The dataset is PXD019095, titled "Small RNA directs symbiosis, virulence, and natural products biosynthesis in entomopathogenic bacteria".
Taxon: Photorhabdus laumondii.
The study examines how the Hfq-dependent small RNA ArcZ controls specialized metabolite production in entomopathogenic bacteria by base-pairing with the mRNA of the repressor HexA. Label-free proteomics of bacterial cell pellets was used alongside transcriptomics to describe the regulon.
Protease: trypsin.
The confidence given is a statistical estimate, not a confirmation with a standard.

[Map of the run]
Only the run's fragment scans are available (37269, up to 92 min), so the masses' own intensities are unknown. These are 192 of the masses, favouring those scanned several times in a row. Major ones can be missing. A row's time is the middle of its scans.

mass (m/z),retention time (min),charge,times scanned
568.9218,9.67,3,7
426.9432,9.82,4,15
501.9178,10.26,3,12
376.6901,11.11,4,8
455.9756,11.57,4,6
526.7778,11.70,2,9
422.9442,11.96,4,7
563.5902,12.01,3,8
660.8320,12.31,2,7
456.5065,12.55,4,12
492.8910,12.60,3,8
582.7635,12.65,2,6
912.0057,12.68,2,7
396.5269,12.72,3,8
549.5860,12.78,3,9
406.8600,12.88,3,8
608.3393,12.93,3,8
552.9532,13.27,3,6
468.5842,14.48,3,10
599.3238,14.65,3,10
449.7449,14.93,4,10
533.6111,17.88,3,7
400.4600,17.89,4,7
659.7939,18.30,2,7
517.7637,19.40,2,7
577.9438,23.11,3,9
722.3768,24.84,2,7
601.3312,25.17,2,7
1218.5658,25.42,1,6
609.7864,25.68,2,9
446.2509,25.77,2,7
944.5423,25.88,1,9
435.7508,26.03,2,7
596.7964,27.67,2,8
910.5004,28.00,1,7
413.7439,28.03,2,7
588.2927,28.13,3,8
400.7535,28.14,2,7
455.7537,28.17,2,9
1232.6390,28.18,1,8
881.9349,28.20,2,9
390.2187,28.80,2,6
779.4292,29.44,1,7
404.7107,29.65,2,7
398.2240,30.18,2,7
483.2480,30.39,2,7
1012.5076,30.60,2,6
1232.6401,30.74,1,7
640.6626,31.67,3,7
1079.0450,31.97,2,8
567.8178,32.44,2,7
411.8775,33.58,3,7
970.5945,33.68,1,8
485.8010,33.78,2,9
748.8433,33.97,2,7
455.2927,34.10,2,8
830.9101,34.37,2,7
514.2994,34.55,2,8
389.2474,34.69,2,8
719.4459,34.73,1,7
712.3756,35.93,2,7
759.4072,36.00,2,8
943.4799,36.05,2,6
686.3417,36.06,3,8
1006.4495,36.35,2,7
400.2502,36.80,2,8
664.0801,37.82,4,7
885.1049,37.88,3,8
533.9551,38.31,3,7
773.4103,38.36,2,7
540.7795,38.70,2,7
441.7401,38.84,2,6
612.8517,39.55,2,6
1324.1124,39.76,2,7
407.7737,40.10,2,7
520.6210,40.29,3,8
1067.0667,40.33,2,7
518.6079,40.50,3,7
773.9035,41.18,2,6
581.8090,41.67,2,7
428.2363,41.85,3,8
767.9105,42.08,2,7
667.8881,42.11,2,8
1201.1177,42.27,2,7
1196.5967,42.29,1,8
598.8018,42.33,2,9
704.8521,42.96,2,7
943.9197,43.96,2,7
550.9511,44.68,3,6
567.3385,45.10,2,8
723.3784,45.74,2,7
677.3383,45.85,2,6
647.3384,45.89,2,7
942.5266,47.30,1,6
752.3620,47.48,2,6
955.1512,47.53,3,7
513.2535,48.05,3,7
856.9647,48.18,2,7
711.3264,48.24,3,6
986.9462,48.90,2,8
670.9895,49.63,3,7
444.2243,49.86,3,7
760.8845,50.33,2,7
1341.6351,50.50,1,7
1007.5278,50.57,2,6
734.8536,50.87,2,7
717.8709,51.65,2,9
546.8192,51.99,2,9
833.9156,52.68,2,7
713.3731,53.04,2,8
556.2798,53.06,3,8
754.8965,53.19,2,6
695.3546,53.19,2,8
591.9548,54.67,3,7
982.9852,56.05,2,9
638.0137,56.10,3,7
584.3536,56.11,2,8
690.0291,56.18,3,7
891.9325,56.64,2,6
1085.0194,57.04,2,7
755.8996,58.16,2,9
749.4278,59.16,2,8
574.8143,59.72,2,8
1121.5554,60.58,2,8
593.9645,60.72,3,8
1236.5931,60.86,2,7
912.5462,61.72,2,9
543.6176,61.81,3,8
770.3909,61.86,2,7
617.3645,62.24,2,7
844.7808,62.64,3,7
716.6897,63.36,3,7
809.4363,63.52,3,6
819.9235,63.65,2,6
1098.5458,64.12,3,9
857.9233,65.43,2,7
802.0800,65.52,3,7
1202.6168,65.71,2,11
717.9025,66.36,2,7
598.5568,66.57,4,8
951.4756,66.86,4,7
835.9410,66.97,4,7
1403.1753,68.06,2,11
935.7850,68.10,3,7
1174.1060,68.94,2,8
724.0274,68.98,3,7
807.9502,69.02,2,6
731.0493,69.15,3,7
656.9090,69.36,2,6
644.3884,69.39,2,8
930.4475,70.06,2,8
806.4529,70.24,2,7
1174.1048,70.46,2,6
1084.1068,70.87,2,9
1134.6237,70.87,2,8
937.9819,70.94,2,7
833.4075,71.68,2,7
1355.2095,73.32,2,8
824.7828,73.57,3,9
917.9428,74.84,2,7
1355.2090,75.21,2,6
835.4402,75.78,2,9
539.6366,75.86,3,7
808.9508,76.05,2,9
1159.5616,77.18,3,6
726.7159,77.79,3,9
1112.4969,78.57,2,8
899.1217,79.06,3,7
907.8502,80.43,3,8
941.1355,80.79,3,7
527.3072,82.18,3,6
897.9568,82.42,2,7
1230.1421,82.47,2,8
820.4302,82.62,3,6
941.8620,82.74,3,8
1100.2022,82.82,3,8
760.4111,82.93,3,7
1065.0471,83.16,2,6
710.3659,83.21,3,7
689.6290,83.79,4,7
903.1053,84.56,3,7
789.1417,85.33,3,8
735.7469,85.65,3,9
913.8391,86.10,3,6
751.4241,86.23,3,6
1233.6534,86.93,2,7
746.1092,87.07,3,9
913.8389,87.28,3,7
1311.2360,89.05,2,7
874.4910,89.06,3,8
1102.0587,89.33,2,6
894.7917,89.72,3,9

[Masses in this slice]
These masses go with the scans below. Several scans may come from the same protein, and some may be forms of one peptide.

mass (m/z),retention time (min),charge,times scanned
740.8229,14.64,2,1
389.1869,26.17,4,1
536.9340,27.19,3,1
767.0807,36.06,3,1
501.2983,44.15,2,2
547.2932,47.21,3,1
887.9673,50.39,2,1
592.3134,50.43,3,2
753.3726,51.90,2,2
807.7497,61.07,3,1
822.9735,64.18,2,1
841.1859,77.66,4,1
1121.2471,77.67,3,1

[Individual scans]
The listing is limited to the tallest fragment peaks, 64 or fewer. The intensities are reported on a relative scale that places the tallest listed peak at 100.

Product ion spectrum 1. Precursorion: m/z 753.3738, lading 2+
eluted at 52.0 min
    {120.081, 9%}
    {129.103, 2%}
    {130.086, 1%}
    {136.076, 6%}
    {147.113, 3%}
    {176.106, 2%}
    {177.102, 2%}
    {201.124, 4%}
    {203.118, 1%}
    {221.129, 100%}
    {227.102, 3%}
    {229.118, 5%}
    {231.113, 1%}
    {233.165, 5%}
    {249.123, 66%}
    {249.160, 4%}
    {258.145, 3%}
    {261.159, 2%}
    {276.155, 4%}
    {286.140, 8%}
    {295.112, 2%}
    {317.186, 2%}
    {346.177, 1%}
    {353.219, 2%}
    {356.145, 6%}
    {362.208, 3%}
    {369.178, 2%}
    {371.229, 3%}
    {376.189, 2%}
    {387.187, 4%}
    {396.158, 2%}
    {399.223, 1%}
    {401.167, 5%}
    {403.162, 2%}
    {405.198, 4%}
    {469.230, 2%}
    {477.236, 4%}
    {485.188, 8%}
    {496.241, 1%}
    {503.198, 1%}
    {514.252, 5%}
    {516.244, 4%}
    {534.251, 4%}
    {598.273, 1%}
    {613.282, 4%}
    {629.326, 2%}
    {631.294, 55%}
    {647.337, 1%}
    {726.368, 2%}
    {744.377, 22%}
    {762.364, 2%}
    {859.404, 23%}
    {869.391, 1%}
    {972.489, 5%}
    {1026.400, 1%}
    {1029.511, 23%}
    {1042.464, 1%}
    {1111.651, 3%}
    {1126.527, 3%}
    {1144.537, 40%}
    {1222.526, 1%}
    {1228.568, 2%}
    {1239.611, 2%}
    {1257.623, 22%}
Matches:
1) TFIDGLDLPEEEK (prob. 99%)
Source protein: Adenylosuccinate lyase (purB, Q7N3B3)
Peak annotations:
  120.081 F immonium
  129.103 y_1-H2O
  130.086 y_1-NH3
  147.113 y_1
  201.124 int. ID-CO
  221.129 a_2
  227.102 int. PE
  229.118 int. ID
  231.113 b_2-H2O
  233.165 int. FI-CO
  249.123 b_2
  258.145 y_2-H2O
  261.159 int. FI
  276.155 y_2
  286.140 int. IDG
  356.145 int. PEE
  362.208 b_3
  376.189 int. FID
  387.187 y_3-H2O
  399.223 int. IDGL
  401.167 int. DGLD
  405.198 y_3
  469.230 int. LPEE
  477.236 b_4
  485.188 int. PEEE
  516.244 b_5-H2O
  534.251 b_5
  613.282 y_5-H2O
  631.294 y_5
  647.337 b_6
  726.368 y_6-H2O
  744.377 y_6
  762.364 b_7
  859.404 y_7
  1029.511 y_9
  1126.527 y_10-H2O
  1144.537 y_10
  1239.611 y_11-H2O
  1257.623 y_11

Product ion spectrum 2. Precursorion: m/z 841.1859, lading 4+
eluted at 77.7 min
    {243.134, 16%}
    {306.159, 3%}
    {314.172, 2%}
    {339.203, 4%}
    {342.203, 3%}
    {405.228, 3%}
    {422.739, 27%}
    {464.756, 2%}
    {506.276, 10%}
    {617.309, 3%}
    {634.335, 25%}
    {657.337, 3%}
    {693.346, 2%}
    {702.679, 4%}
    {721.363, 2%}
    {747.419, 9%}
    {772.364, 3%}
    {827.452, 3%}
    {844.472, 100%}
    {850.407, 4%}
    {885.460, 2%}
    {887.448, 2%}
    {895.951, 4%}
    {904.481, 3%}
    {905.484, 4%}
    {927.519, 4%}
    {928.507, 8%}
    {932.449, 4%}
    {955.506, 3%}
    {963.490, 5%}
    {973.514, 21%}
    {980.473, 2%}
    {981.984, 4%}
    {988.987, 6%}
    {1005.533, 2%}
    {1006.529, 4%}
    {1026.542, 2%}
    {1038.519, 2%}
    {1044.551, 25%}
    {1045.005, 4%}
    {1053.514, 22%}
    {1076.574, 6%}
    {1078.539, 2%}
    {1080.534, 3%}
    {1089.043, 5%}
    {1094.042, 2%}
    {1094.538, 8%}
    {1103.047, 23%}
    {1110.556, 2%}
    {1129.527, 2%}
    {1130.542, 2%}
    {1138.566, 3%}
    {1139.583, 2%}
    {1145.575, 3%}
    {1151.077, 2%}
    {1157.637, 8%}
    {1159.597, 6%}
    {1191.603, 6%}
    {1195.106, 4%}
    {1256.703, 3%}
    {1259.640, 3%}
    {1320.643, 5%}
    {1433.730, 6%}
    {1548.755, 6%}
Matches:
1) LEVNEQHLLDELDKNWEVLAEPIQTVMR (prob. 99%)
Source protein: Adenylosuccinate lyase (purB, Q7N3B3)
Peak annotations:
  243.134 b_2
  306.159 y_2
  314.172 int. LAE
  339.203 int. PIQ
  342.203 b_3
  405.228 y_3
  422.739 y_7++
  506.276 y_4
  617.309 y_5-NH3
  634.335 y_5
  702.679 b_17+++
  747.419 y_6
  827.452 y_7-NH3
  844.472 y_7
  850.407 b_7
  895.951 b_15++
  955.506 y_8-H2O
  963.490 b_8
  973.514 y_8
  980.473 b_16-NH3++
  988.987 b_16++
  1026.542 y_9-H2O
  1044.551 y_9
  1045.005 b_17-NH3++
  1053.514 b_17++
  1076.574 b_9
  1094.042 b_18-H2O++
  1094.538 b_18-NH3++
  1103.047 b_18++
  1151.077 b_19-NH3++
  1157.637 y_10
  1159.597 b_19++
  1191.603 b_10
  1195.106 b_20++
  1256.703 y_11
  1320.643 b_11
  1433.730 b_12
  1548.755 b_13

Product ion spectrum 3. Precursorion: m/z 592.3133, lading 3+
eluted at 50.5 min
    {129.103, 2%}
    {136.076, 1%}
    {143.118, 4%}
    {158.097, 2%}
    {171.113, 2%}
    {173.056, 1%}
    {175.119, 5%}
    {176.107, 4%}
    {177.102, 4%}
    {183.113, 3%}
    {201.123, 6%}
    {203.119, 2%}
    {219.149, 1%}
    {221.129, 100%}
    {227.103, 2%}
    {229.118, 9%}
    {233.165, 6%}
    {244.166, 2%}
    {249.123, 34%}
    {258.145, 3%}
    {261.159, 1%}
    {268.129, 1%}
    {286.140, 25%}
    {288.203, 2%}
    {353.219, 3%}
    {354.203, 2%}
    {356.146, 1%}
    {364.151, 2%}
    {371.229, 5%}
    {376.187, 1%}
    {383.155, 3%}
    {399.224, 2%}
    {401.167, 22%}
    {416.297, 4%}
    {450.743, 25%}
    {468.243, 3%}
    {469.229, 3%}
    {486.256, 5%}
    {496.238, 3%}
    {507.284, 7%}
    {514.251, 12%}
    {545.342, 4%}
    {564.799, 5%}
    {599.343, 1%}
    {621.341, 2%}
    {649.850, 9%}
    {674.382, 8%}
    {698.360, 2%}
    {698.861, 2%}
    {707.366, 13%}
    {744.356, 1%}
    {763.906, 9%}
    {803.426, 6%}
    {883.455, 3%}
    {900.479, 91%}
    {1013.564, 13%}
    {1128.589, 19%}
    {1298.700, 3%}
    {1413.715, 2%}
Compared with scan 1, this peptide measures about 269.19 Da heavier. The peaks in common include scan 1's b_2. Moved by the same mass: scan 1's y_1 to 416.297 (y_3 here), y_2 to 545.342 (y_4 here), y_3 to 674.382 (y_5 here), y_5 to 900.479 (y_7 here), y_6 to 1013.564 (y_8 here).
Matches:
1) TFIDGLDLPEEEKIR (prob. 99%)
Source protein: Adenylosuccinate lyase (purB, Q7N3B3)
Peak annotations:
  143.118 int. GL-CO
  171.113 int. GL
  173.056 int. DG
  175.119 y_1
  201.123 int. ID-CO
  221.129 a_2
  227.103 int. PE
  229.118 int. ID
  233.165 int. FI-CO
  249.123 b_2
  258.145 int. EK
  261.159 int. FI
  286.140 int. IDG
  288.203 y_2
  353.219 int. EKI-H2O
  356.146 int. PEE
  371.229 int. EKI
  376.187 int. FID
  399.224 int. IDGL
  401.167 int. DGLD
  416.297 y_3
  450.743 y_7++
  469.229 int. LPEE
  507.284 y_8++
  545.342 y_4
  564.799 y_9++
  621.341 y_10++
  649.850 y_11++
  674.382 y_5
  698.360 y_12-H2O++
  698.861 y_12-H2O++ M+1
  707.366 y_12++
  763.906 y_13++
  803.426 y_6
  883.455 y_7-NH3
  900.479 y_7
  1013.564 y_8
  1128.589 y_9
  1298.700 y_11
  1413.715 y_12

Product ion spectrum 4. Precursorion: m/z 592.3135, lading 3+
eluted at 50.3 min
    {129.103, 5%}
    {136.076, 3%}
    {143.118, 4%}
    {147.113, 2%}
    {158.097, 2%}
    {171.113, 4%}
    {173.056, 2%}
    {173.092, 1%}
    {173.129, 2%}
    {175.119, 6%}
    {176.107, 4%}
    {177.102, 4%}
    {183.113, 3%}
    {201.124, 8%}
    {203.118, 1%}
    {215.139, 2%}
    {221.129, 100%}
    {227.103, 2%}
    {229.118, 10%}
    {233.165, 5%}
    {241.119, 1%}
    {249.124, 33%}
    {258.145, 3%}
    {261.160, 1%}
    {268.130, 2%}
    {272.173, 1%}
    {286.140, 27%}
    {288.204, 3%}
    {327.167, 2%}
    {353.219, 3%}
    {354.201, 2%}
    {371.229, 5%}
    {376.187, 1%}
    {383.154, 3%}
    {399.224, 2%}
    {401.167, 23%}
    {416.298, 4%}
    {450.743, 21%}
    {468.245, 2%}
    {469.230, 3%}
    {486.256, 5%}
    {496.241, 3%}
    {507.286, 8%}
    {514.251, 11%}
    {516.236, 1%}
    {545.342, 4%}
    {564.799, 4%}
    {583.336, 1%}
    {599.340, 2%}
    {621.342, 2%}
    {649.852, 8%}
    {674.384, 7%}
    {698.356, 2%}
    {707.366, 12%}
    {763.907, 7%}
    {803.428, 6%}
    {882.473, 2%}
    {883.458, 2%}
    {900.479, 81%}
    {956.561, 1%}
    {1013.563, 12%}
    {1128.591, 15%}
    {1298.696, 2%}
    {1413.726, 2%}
The same precursor as scan 3 and at about the same time. Recurring here: that scan's y_9, y_9++, y_10++, y_11, y_11++, y_12, y_12++ and y_13++.
Matches:
1) TFIDGLDLPEEEKIR (prob. 99%)
Source protein: Adenylosuccinate lyase (purB, Q7N3B3)
Peak annotations:
  143.118 int. GL-CO
  171.113 int. GL
  173.056 int. DG
  175.119 y_1
  201.124 int. ID-CO
  221.129 a_2
  227.103 int. PE
  229.118 int. ID
  233.165 int. FI-CO
  249.124 b_2
  258.145 int. EK
  261.160 int. FI
  286.140 int. IDG
  288.204 y_2
  353.219 int. EKI-H2O
  371.229 int. EKI
  376.187 int. FID
  399.224 int. IDGL
  401.167 int. DGLD
  416.298 y_3
  450.743 y_7++
  469.230 int. LPEE
  507.286 y_8++
  516.236 int. EEEK
  545.342 y_4
  564.799 y_9++
  621.342 y_10++
  649.852 y_11++
  674.384 y_5
  698.356 y_12-H2O++
  707.366 y_12++
  763.907 y_13++
  803.428 y_6
  882.473 y_7-H2O
  883.458 y_7-NH3
  900.479 y_7
  1013.563 y_8
  1128.591 y_9
  1298.696 y_11
  1413.726 y_12

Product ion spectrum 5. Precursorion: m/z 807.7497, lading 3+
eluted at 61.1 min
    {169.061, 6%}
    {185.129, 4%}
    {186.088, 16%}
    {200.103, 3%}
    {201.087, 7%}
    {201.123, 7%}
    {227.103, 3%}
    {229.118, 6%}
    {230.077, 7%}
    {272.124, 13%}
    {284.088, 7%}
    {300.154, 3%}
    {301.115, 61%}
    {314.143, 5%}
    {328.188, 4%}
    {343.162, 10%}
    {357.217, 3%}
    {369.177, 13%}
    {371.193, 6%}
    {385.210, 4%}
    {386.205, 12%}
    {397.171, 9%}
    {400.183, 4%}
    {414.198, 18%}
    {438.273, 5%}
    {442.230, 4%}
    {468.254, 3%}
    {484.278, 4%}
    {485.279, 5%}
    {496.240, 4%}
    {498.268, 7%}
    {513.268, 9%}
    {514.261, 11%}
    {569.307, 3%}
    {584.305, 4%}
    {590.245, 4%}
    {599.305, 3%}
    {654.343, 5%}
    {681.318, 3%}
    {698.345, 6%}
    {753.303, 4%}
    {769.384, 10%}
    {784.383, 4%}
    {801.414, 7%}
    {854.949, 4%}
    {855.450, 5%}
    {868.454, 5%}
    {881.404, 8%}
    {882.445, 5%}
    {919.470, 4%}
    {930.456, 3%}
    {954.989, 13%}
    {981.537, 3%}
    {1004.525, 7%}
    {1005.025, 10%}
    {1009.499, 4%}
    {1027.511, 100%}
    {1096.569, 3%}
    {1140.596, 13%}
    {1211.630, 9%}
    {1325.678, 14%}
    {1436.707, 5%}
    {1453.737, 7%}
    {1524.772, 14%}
Matches:
1) ANDLVAEAIAQNAIPEFSEYKK (prob. 99%)
Source protein: Sugar fermentation stimulation protein homolog (sfsA, Q7N864)
Peak annotations:
  169.061 b_2-NH3
  185.129 int. AI
  186.088 b_2
  200.103 int. AQ
  201.087 int. AE
  201.123 int. DL-CO
  227.103 int. PE
  229.118 int. DL
  230.077 int. ND
  272.124 int. AEA
  284.088 b_3-NH3
  300.154 int. VAE
  301.115 b_3
  314.143 int. AQN
  328.188 int. DLV
  343.162 int. NDL
  371.193 int. VAEA
  385.210 int. AEAI
  386.205 a_4
  397.171 b_4-NH3
  414.198 b_4
  438.273 y_3
  442.230 int. NDLV
  485.279 a_5
  496.240 b_5-NH3
  513.268 b_5
  514.261 y_8++
  584.305 b_6
  590.245 int. PEFSE
  654.343 y_5
  753.303 int. PEFSEY
  784.383 b_8
  801.414 y_6
  854.949 y_15++
  855.450 y_15++ M+1
  919.470 y_16++
  930.456 y_7
  954.989 y_17++
  1004.525 y_18++
  1005.025 y_18++ M+1
  1009.499 y_8-H2O
  1027.511 y_8
  1096.569 b_11
  1140.596 y_9
  1211.630 y_10
  1325.678 y_11
  1436.707 y_12-NH3
  1453.737 y_12
  1524.772 y_13

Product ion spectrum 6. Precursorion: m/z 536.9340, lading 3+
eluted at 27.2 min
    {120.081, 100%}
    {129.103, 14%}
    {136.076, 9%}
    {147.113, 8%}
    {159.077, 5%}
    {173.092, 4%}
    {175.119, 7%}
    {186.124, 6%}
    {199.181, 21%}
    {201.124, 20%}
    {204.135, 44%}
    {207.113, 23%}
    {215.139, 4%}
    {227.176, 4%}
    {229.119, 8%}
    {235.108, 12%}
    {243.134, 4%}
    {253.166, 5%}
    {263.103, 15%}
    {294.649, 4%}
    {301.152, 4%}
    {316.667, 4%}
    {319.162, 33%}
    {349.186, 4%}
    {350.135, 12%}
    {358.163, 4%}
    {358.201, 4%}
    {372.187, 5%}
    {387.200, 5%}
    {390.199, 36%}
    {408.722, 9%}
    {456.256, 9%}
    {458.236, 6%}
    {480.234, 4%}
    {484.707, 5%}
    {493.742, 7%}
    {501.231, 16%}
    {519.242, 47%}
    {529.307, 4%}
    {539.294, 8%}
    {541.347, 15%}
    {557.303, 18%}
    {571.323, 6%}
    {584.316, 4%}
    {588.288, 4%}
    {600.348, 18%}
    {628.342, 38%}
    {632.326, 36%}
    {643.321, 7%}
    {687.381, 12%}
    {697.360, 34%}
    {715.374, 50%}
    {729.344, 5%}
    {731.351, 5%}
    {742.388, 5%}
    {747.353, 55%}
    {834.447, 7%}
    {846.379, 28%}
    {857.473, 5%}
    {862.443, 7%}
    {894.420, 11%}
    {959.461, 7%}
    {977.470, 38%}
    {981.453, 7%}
Matches: unidentified

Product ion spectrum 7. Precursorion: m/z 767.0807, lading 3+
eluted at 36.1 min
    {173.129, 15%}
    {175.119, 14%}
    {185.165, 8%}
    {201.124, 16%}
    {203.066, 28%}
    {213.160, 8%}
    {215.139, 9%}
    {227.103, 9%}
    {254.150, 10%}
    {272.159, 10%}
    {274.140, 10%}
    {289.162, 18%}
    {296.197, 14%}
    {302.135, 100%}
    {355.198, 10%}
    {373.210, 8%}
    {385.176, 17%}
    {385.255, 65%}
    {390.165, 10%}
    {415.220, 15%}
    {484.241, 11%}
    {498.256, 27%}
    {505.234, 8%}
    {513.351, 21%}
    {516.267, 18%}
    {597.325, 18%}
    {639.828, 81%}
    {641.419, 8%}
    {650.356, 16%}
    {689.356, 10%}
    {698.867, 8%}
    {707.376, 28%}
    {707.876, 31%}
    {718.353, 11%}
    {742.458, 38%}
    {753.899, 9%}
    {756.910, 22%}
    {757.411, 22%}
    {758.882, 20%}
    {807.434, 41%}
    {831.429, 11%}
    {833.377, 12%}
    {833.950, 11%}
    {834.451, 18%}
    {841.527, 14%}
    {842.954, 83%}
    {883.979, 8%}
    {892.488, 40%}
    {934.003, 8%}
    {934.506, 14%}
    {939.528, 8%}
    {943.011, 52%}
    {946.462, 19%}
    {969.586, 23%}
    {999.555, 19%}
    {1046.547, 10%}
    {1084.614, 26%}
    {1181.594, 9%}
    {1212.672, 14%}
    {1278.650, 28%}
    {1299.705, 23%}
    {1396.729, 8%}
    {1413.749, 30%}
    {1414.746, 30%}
Matches: not identified

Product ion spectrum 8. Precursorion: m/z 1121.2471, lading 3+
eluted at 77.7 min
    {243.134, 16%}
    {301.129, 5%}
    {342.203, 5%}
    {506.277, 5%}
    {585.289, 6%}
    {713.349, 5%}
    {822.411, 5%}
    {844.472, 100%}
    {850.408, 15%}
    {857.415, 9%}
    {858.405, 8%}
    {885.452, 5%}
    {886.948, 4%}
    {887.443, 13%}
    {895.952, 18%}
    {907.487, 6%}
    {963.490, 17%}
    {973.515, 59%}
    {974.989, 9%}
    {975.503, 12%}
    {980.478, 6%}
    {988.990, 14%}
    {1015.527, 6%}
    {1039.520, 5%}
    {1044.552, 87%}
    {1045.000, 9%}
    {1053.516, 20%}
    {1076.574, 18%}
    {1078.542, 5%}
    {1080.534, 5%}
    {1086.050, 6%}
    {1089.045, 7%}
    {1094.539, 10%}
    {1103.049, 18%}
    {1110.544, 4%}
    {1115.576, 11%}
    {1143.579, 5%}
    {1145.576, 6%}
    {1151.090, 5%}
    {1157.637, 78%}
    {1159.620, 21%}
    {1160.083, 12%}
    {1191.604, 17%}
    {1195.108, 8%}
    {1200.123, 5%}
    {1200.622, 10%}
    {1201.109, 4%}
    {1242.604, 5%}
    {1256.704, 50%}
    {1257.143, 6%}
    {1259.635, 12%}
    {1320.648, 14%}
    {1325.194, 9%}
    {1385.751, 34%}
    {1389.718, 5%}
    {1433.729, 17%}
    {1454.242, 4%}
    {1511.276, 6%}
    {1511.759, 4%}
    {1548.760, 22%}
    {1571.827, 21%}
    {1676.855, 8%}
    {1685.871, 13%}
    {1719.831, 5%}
Same neutral mass as scan 2, in a different charge state and at about the same time. Shared peaks include that scan's b_18++, b_20++, y_4, y_7, y_8, y_9, y_10 and y_11.
Matches:
1) LEVNEQHLLDELDKNWEVLAEPIQTVMR (prob. 99%)
Source protein: Adenylosuccinate lyase (purB, Q7N3B3)
Peak annotations:
  243.134 b_2
  301.129 int. NW
  342.203 b_3
  506.277 y_4
  585.289 b_5
  713.349 b_6
  822.411 a_7
  844.472 y_7
  850.408 b_7
  886.948 b_15-H2O++
  887.443 b_15-NH3++
  895.952 b_15++
  907.487 y_15++
  963.490 b_8
  973.515 y_8
  980.478 b_16-NH3++
  988.990 b_16++
  1044.552 y_9
  1045.000 b_17-NH3++
  1053.516 b_17++
  1076.574 b_9
  1094.539 b_18-NH3++
  1103.049 b_18++
  1115.576 prec-NH3+++
  1143.579 y_19++
  1157.637 y_10
  1191.604 b_10
  1195.108 b_20++
  1200.123 y_20++
  1200.622 y_20++ M+1
  1201.109 y_20++ M+2
  1256.704 y_11
  1259.635 b_21++
  1320.648 b_11
  1325.194 y_22++
  1385.751 y_12
  1433.729 b_12
  1548.760 b_13
  1571.827 y_13
  1676.855 b_14
  1685.871 y_14

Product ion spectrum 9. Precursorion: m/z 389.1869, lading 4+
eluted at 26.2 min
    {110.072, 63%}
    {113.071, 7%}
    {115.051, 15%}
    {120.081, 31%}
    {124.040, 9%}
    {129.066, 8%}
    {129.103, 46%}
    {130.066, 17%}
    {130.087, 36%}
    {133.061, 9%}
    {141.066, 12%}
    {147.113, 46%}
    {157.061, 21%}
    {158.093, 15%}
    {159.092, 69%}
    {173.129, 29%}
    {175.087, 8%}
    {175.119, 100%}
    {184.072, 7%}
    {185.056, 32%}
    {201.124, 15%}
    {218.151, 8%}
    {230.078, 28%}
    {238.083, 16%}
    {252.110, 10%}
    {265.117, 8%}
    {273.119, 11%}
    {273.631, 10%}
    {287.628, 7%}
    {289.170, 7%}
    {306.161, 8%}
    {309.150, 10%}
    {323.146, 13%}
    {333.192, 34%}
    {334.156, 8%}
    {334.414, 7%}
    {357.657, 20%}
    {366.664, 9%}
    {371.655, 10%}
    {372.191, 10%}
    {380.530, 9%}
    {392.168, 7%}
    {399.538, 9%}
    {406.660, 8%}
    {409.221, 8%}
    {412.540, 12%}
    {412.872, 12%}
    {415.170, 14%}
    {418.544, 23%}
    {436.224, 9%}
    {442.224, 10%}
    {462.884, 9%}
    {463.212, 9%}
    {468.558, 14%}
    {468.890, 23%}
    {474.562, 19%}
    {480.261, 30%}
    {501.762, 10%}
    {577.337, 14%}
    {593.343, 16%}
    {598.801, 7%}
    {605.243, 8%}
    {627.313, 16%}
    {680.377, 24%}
Matches: unknown

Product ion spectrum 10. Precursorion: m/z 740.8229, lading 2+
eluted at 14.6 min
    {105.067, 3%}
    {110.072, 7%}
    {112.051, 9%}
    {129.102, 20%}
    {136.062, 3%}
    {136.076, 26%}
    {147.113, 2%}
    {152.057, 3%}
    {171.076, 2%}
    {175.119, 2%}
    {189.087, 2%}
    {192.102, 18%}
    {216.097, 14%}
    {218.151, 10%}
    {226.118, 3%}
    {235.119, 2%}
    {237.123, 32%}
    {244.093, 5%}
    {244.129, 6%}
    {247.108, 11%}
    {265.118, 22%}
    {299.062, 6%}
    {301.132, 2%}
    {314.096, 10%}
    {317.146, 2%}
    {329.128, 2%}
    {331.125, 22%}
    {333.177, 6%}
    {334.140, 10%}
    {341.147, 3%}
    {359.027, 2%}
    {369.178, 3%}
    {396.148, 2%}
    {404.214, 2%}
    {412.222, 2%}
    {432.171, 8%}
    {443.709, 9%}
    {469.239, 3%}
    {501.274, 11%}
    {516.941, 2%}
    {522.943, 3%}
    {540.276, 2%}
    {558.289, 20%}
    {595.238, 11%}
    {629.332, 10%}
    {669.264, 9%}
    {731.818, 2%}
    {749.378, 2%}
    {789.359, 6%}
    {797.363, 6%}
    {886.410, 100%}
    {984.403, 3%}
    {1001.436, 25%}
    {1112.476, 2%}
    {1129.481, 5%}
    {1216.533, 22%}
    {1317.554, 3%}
Matches: unassigned

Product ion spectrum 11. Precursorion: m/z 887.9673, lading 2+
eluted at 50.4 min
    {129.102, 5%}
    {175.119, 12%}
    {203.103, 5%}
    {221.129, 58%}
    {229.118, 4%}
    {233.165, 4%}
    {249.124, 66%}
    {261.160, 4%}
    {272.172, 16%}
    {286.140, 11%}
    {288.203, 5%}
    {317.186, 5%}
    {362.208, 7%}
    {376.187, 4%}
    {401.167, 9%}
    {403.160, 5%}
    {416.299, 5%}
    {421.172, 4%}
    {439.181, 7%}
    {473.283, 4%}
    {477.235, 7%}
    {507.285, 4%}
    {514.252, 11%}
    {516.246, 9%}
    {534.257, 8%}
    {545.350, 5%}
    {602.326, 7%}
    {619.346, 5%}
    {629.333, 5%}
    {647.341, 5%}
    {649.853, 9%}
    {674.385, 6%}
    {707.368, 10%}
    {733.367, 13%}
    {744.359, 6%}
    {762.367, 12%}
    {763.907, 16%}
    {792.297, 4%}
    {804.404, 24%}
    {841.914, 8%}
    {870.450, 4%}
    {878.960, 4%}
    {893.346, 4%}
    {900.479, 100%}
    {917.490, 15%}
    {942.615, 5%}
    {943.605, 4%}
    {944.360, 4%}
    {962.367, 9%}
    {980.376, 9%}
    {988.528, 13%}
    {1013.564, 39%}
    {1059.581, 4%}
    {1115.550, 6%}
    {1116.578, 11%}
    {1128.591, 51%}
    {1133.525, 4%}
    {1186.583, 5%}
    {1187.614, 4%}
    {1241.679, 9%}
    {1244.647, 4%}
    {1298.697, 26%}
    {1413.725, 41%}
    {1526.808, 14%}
The same neutral mass as scan 4, in a different charge state and at about the same time. Shared peaks include scan 4's y_8, y_8++, y_9, y_11, y_11++, y_12, y_12++ and y_13++.
Matches:
1) TFIDGLDLPEEEKIR (prob. 99%)
Source protein: Adenylosuccinate lyase (purB, Q7N3B3)
Peak annotations:
  175.119 y_1
  221.129 a_2
  229.118 int. ID
  233.165 int. FI-CO
  249.124 b_2
  261.160 int. FI
  286.140 int. IDG
  288.203 y_2
  362.208 b_3
  376.187 int. FID
  401.167 int. DGLD
  416.299 y_3
  477.235 b_4
  507.285 y_8++
  516.246 b_5-H2O
  534.257 b_5
  619.346 a_6
  629.333 b_6-H2O
  647.341 b_6
  649.853 y_11++
  674.385 y_5
  707.368 y_12++
  762.367 b_7
  763.907 y_13++
  878.960 prec-H2O++
  900.479 y_7
  1013.564 y_8
  1128.591 y_9
  1241.679 y_10
  1298.697 y_11
  1413.725 y_12
  1526.808 y_13

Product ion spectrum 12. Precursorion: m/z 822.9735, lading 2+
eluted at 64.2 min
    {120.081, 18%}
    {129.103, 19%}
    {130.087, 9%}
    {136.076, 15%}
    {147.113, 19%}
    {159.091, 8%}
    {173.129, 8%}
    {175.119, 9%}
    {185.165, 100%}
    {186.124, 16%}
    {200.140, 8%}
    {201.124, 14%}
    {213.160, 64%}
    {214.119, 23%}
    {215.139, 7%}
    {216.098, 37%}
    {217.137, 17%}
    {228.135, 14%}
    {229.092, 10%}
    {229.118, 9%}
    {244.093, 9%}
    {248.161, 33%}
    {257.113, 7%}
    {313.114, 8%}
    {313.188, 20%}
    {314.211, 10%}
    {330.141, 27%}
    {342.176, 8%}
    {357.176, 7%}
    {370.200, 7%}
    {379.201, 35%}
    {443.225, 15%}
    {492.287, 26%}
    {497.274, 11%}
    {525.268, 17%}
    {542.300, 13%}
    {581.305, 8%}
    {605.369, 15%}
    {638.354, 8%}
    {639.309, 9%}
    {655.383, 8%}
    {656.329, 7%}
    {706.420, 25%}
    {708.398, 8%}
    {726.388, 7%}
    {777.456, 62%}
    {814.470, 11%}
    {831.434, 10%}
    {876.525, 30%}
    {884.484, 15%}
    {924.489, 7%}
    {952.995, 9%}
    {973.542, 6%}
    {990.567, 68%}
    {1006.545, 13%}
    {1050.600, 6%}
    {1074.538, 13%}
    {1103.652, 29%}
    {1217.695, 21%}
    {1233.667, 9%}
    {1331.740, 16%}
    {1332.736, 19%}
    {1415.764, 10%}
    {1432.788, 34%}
Matches:
1) IVTNNLNVATLLMTK (prob. 99%)
Source protein: DeoR/GlpR family transcriptional regulator (GPY51_18660, A0A6L9JRP6)
Peak annotations:
  129.103 y_1-H2O
  130.087 y_1-NH3
  147.113 y_1
  173.129 int. VT-CO
  185.165 a_2
  186.124 int. NV-CO
  200.140 int. NL-CO
  201.124 int. VT
  213.160 b_2
  214.119 int. NV
  215.139 int. TL
  216.098 int. TN
  228.135 int. NL
  229.092 int. NN
  248.161 y_2
  314.211 b_3
  330.141 int. TNN
  342.176 int. NNL
  379.201 y_3
  443.225 int. TNNL
  492.287 y_4
  525.268 b_5-NH3
  542.300 b_5
  605.369 y_5
  638.354 b_6-NH3
  655.383 b_6
  706.420 y_6
  777.456 y_7
  876.525 y_8
  973.542 y_9-NH3
  990.567 y_9
  1103.652 y_10
  1217.695 y_11
  1331.740 y_12
  1332.736 y_12 M+1
  1415.764 y_13-NH3
  1432.788 y_13

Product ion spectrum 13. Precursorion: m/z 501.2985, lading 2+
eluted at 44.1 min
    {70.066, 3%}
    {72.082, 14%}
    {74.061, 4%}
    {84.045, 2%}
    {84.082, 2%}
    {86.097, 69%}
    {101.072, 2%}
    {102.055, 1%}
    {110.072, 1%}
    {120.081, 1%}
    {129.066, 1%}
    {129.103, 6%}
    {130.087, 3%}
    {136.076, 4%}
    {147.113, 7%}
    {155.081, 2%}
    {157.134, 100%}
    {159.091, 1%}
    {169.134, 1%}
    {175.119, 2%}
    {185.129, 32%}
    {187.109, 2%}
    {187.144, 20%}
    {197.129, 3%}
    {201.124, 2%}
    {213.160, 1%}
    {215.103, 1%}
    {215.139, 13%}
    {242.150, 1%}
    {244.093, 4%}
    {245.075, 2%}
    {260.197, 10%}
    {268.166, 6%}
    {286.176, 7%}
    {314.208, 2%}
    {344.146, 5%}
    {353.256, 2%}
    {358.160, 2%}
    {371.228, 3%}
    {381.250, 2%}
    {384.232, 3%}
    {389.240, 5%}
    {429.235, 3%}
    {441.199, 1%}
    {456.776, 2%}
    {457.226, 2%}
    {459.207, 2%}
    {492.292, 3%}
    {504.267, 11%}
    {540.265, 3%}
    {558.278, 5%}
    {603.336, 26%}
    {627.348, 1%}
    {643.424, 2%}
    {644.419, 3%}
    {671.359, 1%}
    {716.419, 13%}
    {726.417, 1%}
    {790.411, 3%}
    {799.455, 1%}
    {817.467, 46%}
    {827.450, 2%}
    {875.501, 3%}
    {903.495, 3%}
Matches:
1) AITLVDELK (prob. 99%)
Source protein: Adenylosuccinate lyase (purB, Q7N3B3)
Peak annotations:
  72.082 V immonium
  74.061 T immonium
  84.045 E-H2O immonium
  84.082 K-NH3 immonium
  86.097 L/I immonium
  102.055 E immonium
  129.103 y_1-H2O
  130.087 y_1-NH3
  147.113 y_1
  157.134 a_2
  185.129 b_2
  187.109 int. VD-CO
  187.144 int. IT-CO
  197.129 int. IT-H2O
  213.160 int. LV
  215.103 int. VD
  215.139 int. IT
  245.075 int. DE
  260.197 y_2
  268.166 b_3-H2O
  286.176 b_3
  314.208 int. TLV
  344.146 int. VDE
  358.160 int. DEL
  371.228 y_3-H2O
  381.250 b_4-H2O
  389.240 y_3
  429.235 int. TLVD
  456.776 y_8-H2O++
  457.226 int. LVDE
  492.292 prec-H2O++
  504.267 y_4
  603.336 y_5
  716.419 y_6
  799.455 y_7-H2O
  817.467 y_7

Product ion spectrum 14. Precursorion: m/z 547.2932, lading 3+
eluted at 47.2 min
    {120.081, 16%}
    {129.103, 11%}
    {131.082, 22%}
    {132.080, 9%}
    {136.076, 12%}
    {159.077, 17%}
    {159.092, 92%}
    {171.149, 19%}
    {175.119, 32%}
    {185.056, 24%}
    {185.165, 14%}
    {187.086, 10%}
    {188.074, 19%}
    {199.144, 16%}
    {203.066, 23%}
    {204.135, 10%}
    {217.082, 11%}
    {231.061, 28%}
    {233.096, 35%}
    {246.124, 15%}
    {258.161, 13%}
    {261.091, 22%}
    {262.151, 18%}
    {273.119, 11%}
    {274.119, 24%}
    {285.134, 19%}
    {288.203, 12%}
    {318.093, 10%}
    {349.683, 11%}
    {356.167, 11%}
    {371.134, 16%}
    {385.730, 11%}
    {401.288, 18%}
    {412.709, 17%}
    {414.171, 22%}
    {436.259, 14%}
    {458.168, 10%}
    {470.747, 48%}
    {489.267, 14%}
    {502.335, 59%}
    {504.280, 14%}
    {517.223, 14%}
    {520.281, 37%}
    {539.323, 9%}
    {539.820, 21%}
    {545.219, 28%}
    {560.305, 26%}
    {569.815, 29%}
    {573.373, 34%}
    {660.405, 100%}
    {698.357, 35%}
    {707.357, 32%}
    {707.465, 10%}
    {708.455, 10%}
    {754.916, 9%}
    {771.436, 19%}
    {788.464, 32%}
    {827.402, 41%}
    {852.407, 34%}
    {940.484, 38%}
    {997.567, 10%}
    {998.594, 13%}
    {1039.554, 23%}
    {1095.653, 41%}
Matches:
1) MEFHPPLQSATLIR (prob. 99%)
Source protein: Sugar fermentation stimulation protein homolog (sfsA, Q7N864)
Peak annotations:
  120.081 F immonium
  175.119 y_1
  233.096 a_2
  261.091 b_2
  288.203 y_2
  385.730 y_7-H2O++
  401.288 y_3
  414.171 int. EFH
  436.259 int. PPLQ
  502.335 y_4
  517.223 a_4
  539.323 y_10-H2O++
  539.820 y_10-NH3++
  545.219 b_4
  573.373 y_5
  660.405 y_6
  754.916 y_13++
  771.436 y_7-NH3
  788.464 y_7
  852.407 b_7
  998.594 y_9
  1095.653 y_10
Probably mixed in: DDSWVVLEGHIESR, charge 3, m/z 547.93; its peaks: b_2 231.061, y_2 262.151, b_3 318.093, y_4 504.280, y_6 698.357, y_7 827.402, y_8 940.484, y_9 1039.554

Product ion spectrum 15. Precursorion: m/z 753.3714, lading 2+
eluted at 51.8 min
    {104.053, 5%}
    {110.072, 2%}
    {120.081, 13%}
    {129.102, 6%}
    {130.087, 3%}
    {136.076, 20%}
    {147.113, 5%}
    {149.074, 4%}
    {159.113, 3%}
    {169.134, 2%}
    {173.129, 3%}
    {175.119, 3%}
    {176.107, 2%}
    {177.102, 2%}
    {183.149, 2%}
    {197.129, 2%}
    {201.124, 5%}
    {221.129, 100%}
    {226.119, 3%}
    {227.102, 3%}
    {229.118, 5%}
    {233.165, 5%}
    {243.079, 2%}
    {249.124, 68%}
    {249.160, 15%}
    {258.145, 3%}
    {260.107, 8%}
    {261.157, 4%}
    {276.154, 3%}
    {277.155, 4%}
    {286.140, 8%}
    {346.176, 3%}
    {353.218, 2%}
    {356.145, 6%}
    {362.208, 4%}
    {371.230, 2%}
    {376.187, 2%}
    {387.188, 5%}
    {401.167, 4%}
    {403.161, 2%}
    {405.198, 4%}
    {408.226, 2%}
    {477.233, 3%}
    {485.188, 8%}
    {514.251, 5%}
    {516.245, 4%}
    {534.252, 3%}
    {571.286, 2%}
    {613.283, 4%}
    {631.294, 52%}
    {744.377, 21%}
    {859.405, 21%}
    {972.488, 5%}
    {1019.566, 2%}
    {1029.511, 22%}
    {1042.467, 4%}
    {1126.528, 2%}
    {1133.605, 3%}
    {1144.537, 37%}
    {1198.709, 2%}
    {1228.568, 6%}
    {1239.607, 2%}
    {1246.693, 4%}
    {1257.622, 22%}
Same precursor as scan 1 and at about the same time. Shared peaks include scan 1's y_2, y_3, y_5, y_6, y_7, y_9, y_10 and y_11.
Matches:
1) TFIDGLDLPEEEK (prob. 99%)
Source protein: Adenylosuccinate lyase (purB, Q7N3B3)
Peak annotations:
  120.081 F immonium
  129.102 y_1-H2O
  130.087 y_1-NH3
  147.113 y_1
  201.124 int. ID-CO
  221.129 a_2
  227.102 int. PE
  229.118 int. ID
  233.165 int. FI-CO
  249.124 b_2
  258.145 y_2-H2O
  261.157 int. FI
  276.154 y_2
  286.140 int. IDG
  356.145 int. PEE
  362.208 b_3
  376.187 int. FID
  387.188 y_3-H2O
  401.167 int. DGLD
  405.198 y_3
  477.233 b_4
  485.188 int. PEEE
  516.245 b_5-H2O
  534.252 b_5
  613.283 y_5-H2O
  631.294 y_5
  744.377 y_6
  859.405 y_7
  1029.511 y_9
  1126.528 y_10-H2O
  1144.537 y_10
  1239.607 y_11-H2O
  1257.622 y_11

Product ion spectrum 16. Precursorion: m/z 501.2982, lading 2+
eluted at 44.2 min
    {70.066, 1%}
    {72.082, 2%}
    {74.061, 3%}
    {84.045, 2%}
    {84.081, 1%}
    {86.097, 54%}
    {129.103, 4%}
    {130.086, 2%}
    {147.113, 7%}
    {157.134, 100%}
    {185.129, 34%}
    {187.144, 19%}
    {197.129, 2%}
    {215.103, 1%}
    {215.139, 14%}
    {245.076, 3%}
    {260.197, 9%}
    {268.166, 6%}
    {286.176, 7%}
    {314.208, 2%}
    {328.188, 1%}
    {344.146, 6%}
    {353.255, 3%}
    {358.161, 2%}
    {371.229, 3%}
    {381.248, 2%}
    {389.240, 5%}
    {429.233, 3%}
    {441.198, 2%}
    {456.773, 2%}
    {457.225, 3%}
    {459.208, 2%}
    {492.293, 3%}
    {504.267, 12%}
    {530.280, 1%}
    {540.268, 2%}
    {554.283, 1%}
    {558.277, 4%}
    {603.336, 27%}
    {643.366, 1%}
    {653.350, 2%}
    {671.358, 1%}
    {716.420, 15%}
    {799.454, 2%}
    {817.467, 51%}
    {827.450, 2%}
Same precursor as scan 13 and at about the same time. Shared peaks include scan 13's b_3, y_1, y_2, y_3, y_4, y_5, y_6 and y_7.
Matches:
1) AITLVDELK (prob. 99%)
Source protein: Adenylosuccinate lyase (purB, Q7N3B3)
Peak annotations:
  72.082 V immonium
  74.061 T immonium
  84.045 E-H2O immonium
  84.081 K-NH3 immonium
  86.097 L/I immonium
  129.103 y_1-H2O
  130.086 y_1-NH3
  147.113 y_1
  157.134 a_2
  185.129 b_2
  187.144 int. IT-CO
  197.129 int. IT-H2O
  215.103 int. VD
  215.139 int. IT
  245.076 int. DE
  260.197 y_2
  268.166 b_3-H2O
  286.176 b_3
  314.208 int. TLV
  328.188 int. LVD
  344.146 int. VDE
  358.161 int. DEL
  371.229 y_3-H2O
  381.248 b_4-H2O
  389.240 y_3
  429.233 int. TLVD
  456.773 y_8-H2O++
  457.225 int. LVDE
  492.293 prec-H2O++
  504.267 y_4
  603.336 y_5
  716.420 y_6
  799.454 y_7-H2O
  817.467 y_7

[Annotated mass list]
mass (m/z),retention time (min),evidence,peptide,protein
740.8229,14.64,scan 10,no label,-
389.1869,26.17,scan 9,no label,-
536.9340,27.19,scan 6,no label,-
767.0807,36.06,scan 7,no label,-
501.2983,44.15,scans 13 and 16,AITLVDELK,purB
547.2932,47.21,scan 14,MEFHPPLQSATLIR,sfsA
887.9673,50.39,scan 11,TFIDGLDLPEEEKIR,purB
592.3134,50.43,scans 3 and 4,TFIDGLDLPEEEKIR,purB
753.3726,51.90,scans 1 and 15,TFIDGLDLPEEEK,purB
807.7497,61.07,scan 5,ANDLVAEAIAQNAIPEFSEYKK,sfsA
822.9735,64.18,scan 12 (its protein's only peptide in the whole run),IVTNNLNVATLLMTK,DeoR/GlpR family transcriptional regulator (A0A6L9JRP6) (rests on one peptide)
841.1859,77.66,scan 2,LEVNEQHLLDELDKNWEVLAEPIQTVMR,purB
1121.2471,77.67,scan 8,LEVNEQHLLDELDKNWEVLAEPIQTVMR,purB

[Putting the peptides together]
- Scans 1, 2, 3, 4, 8, 11, 13, 15 and 16: 4 peptides of Adenylosuccinate lyase (purB, Q7N3B3). These scans cover residues 367-394, 421-435 and 448-456 of its 456 residues.
- Scans 5 and 14: 2 peptides of Sugar fermentation stimulation protein homolog (sfsA, Q7N864). These scans cover residues 1-14 and 85-106 of its 235 residues.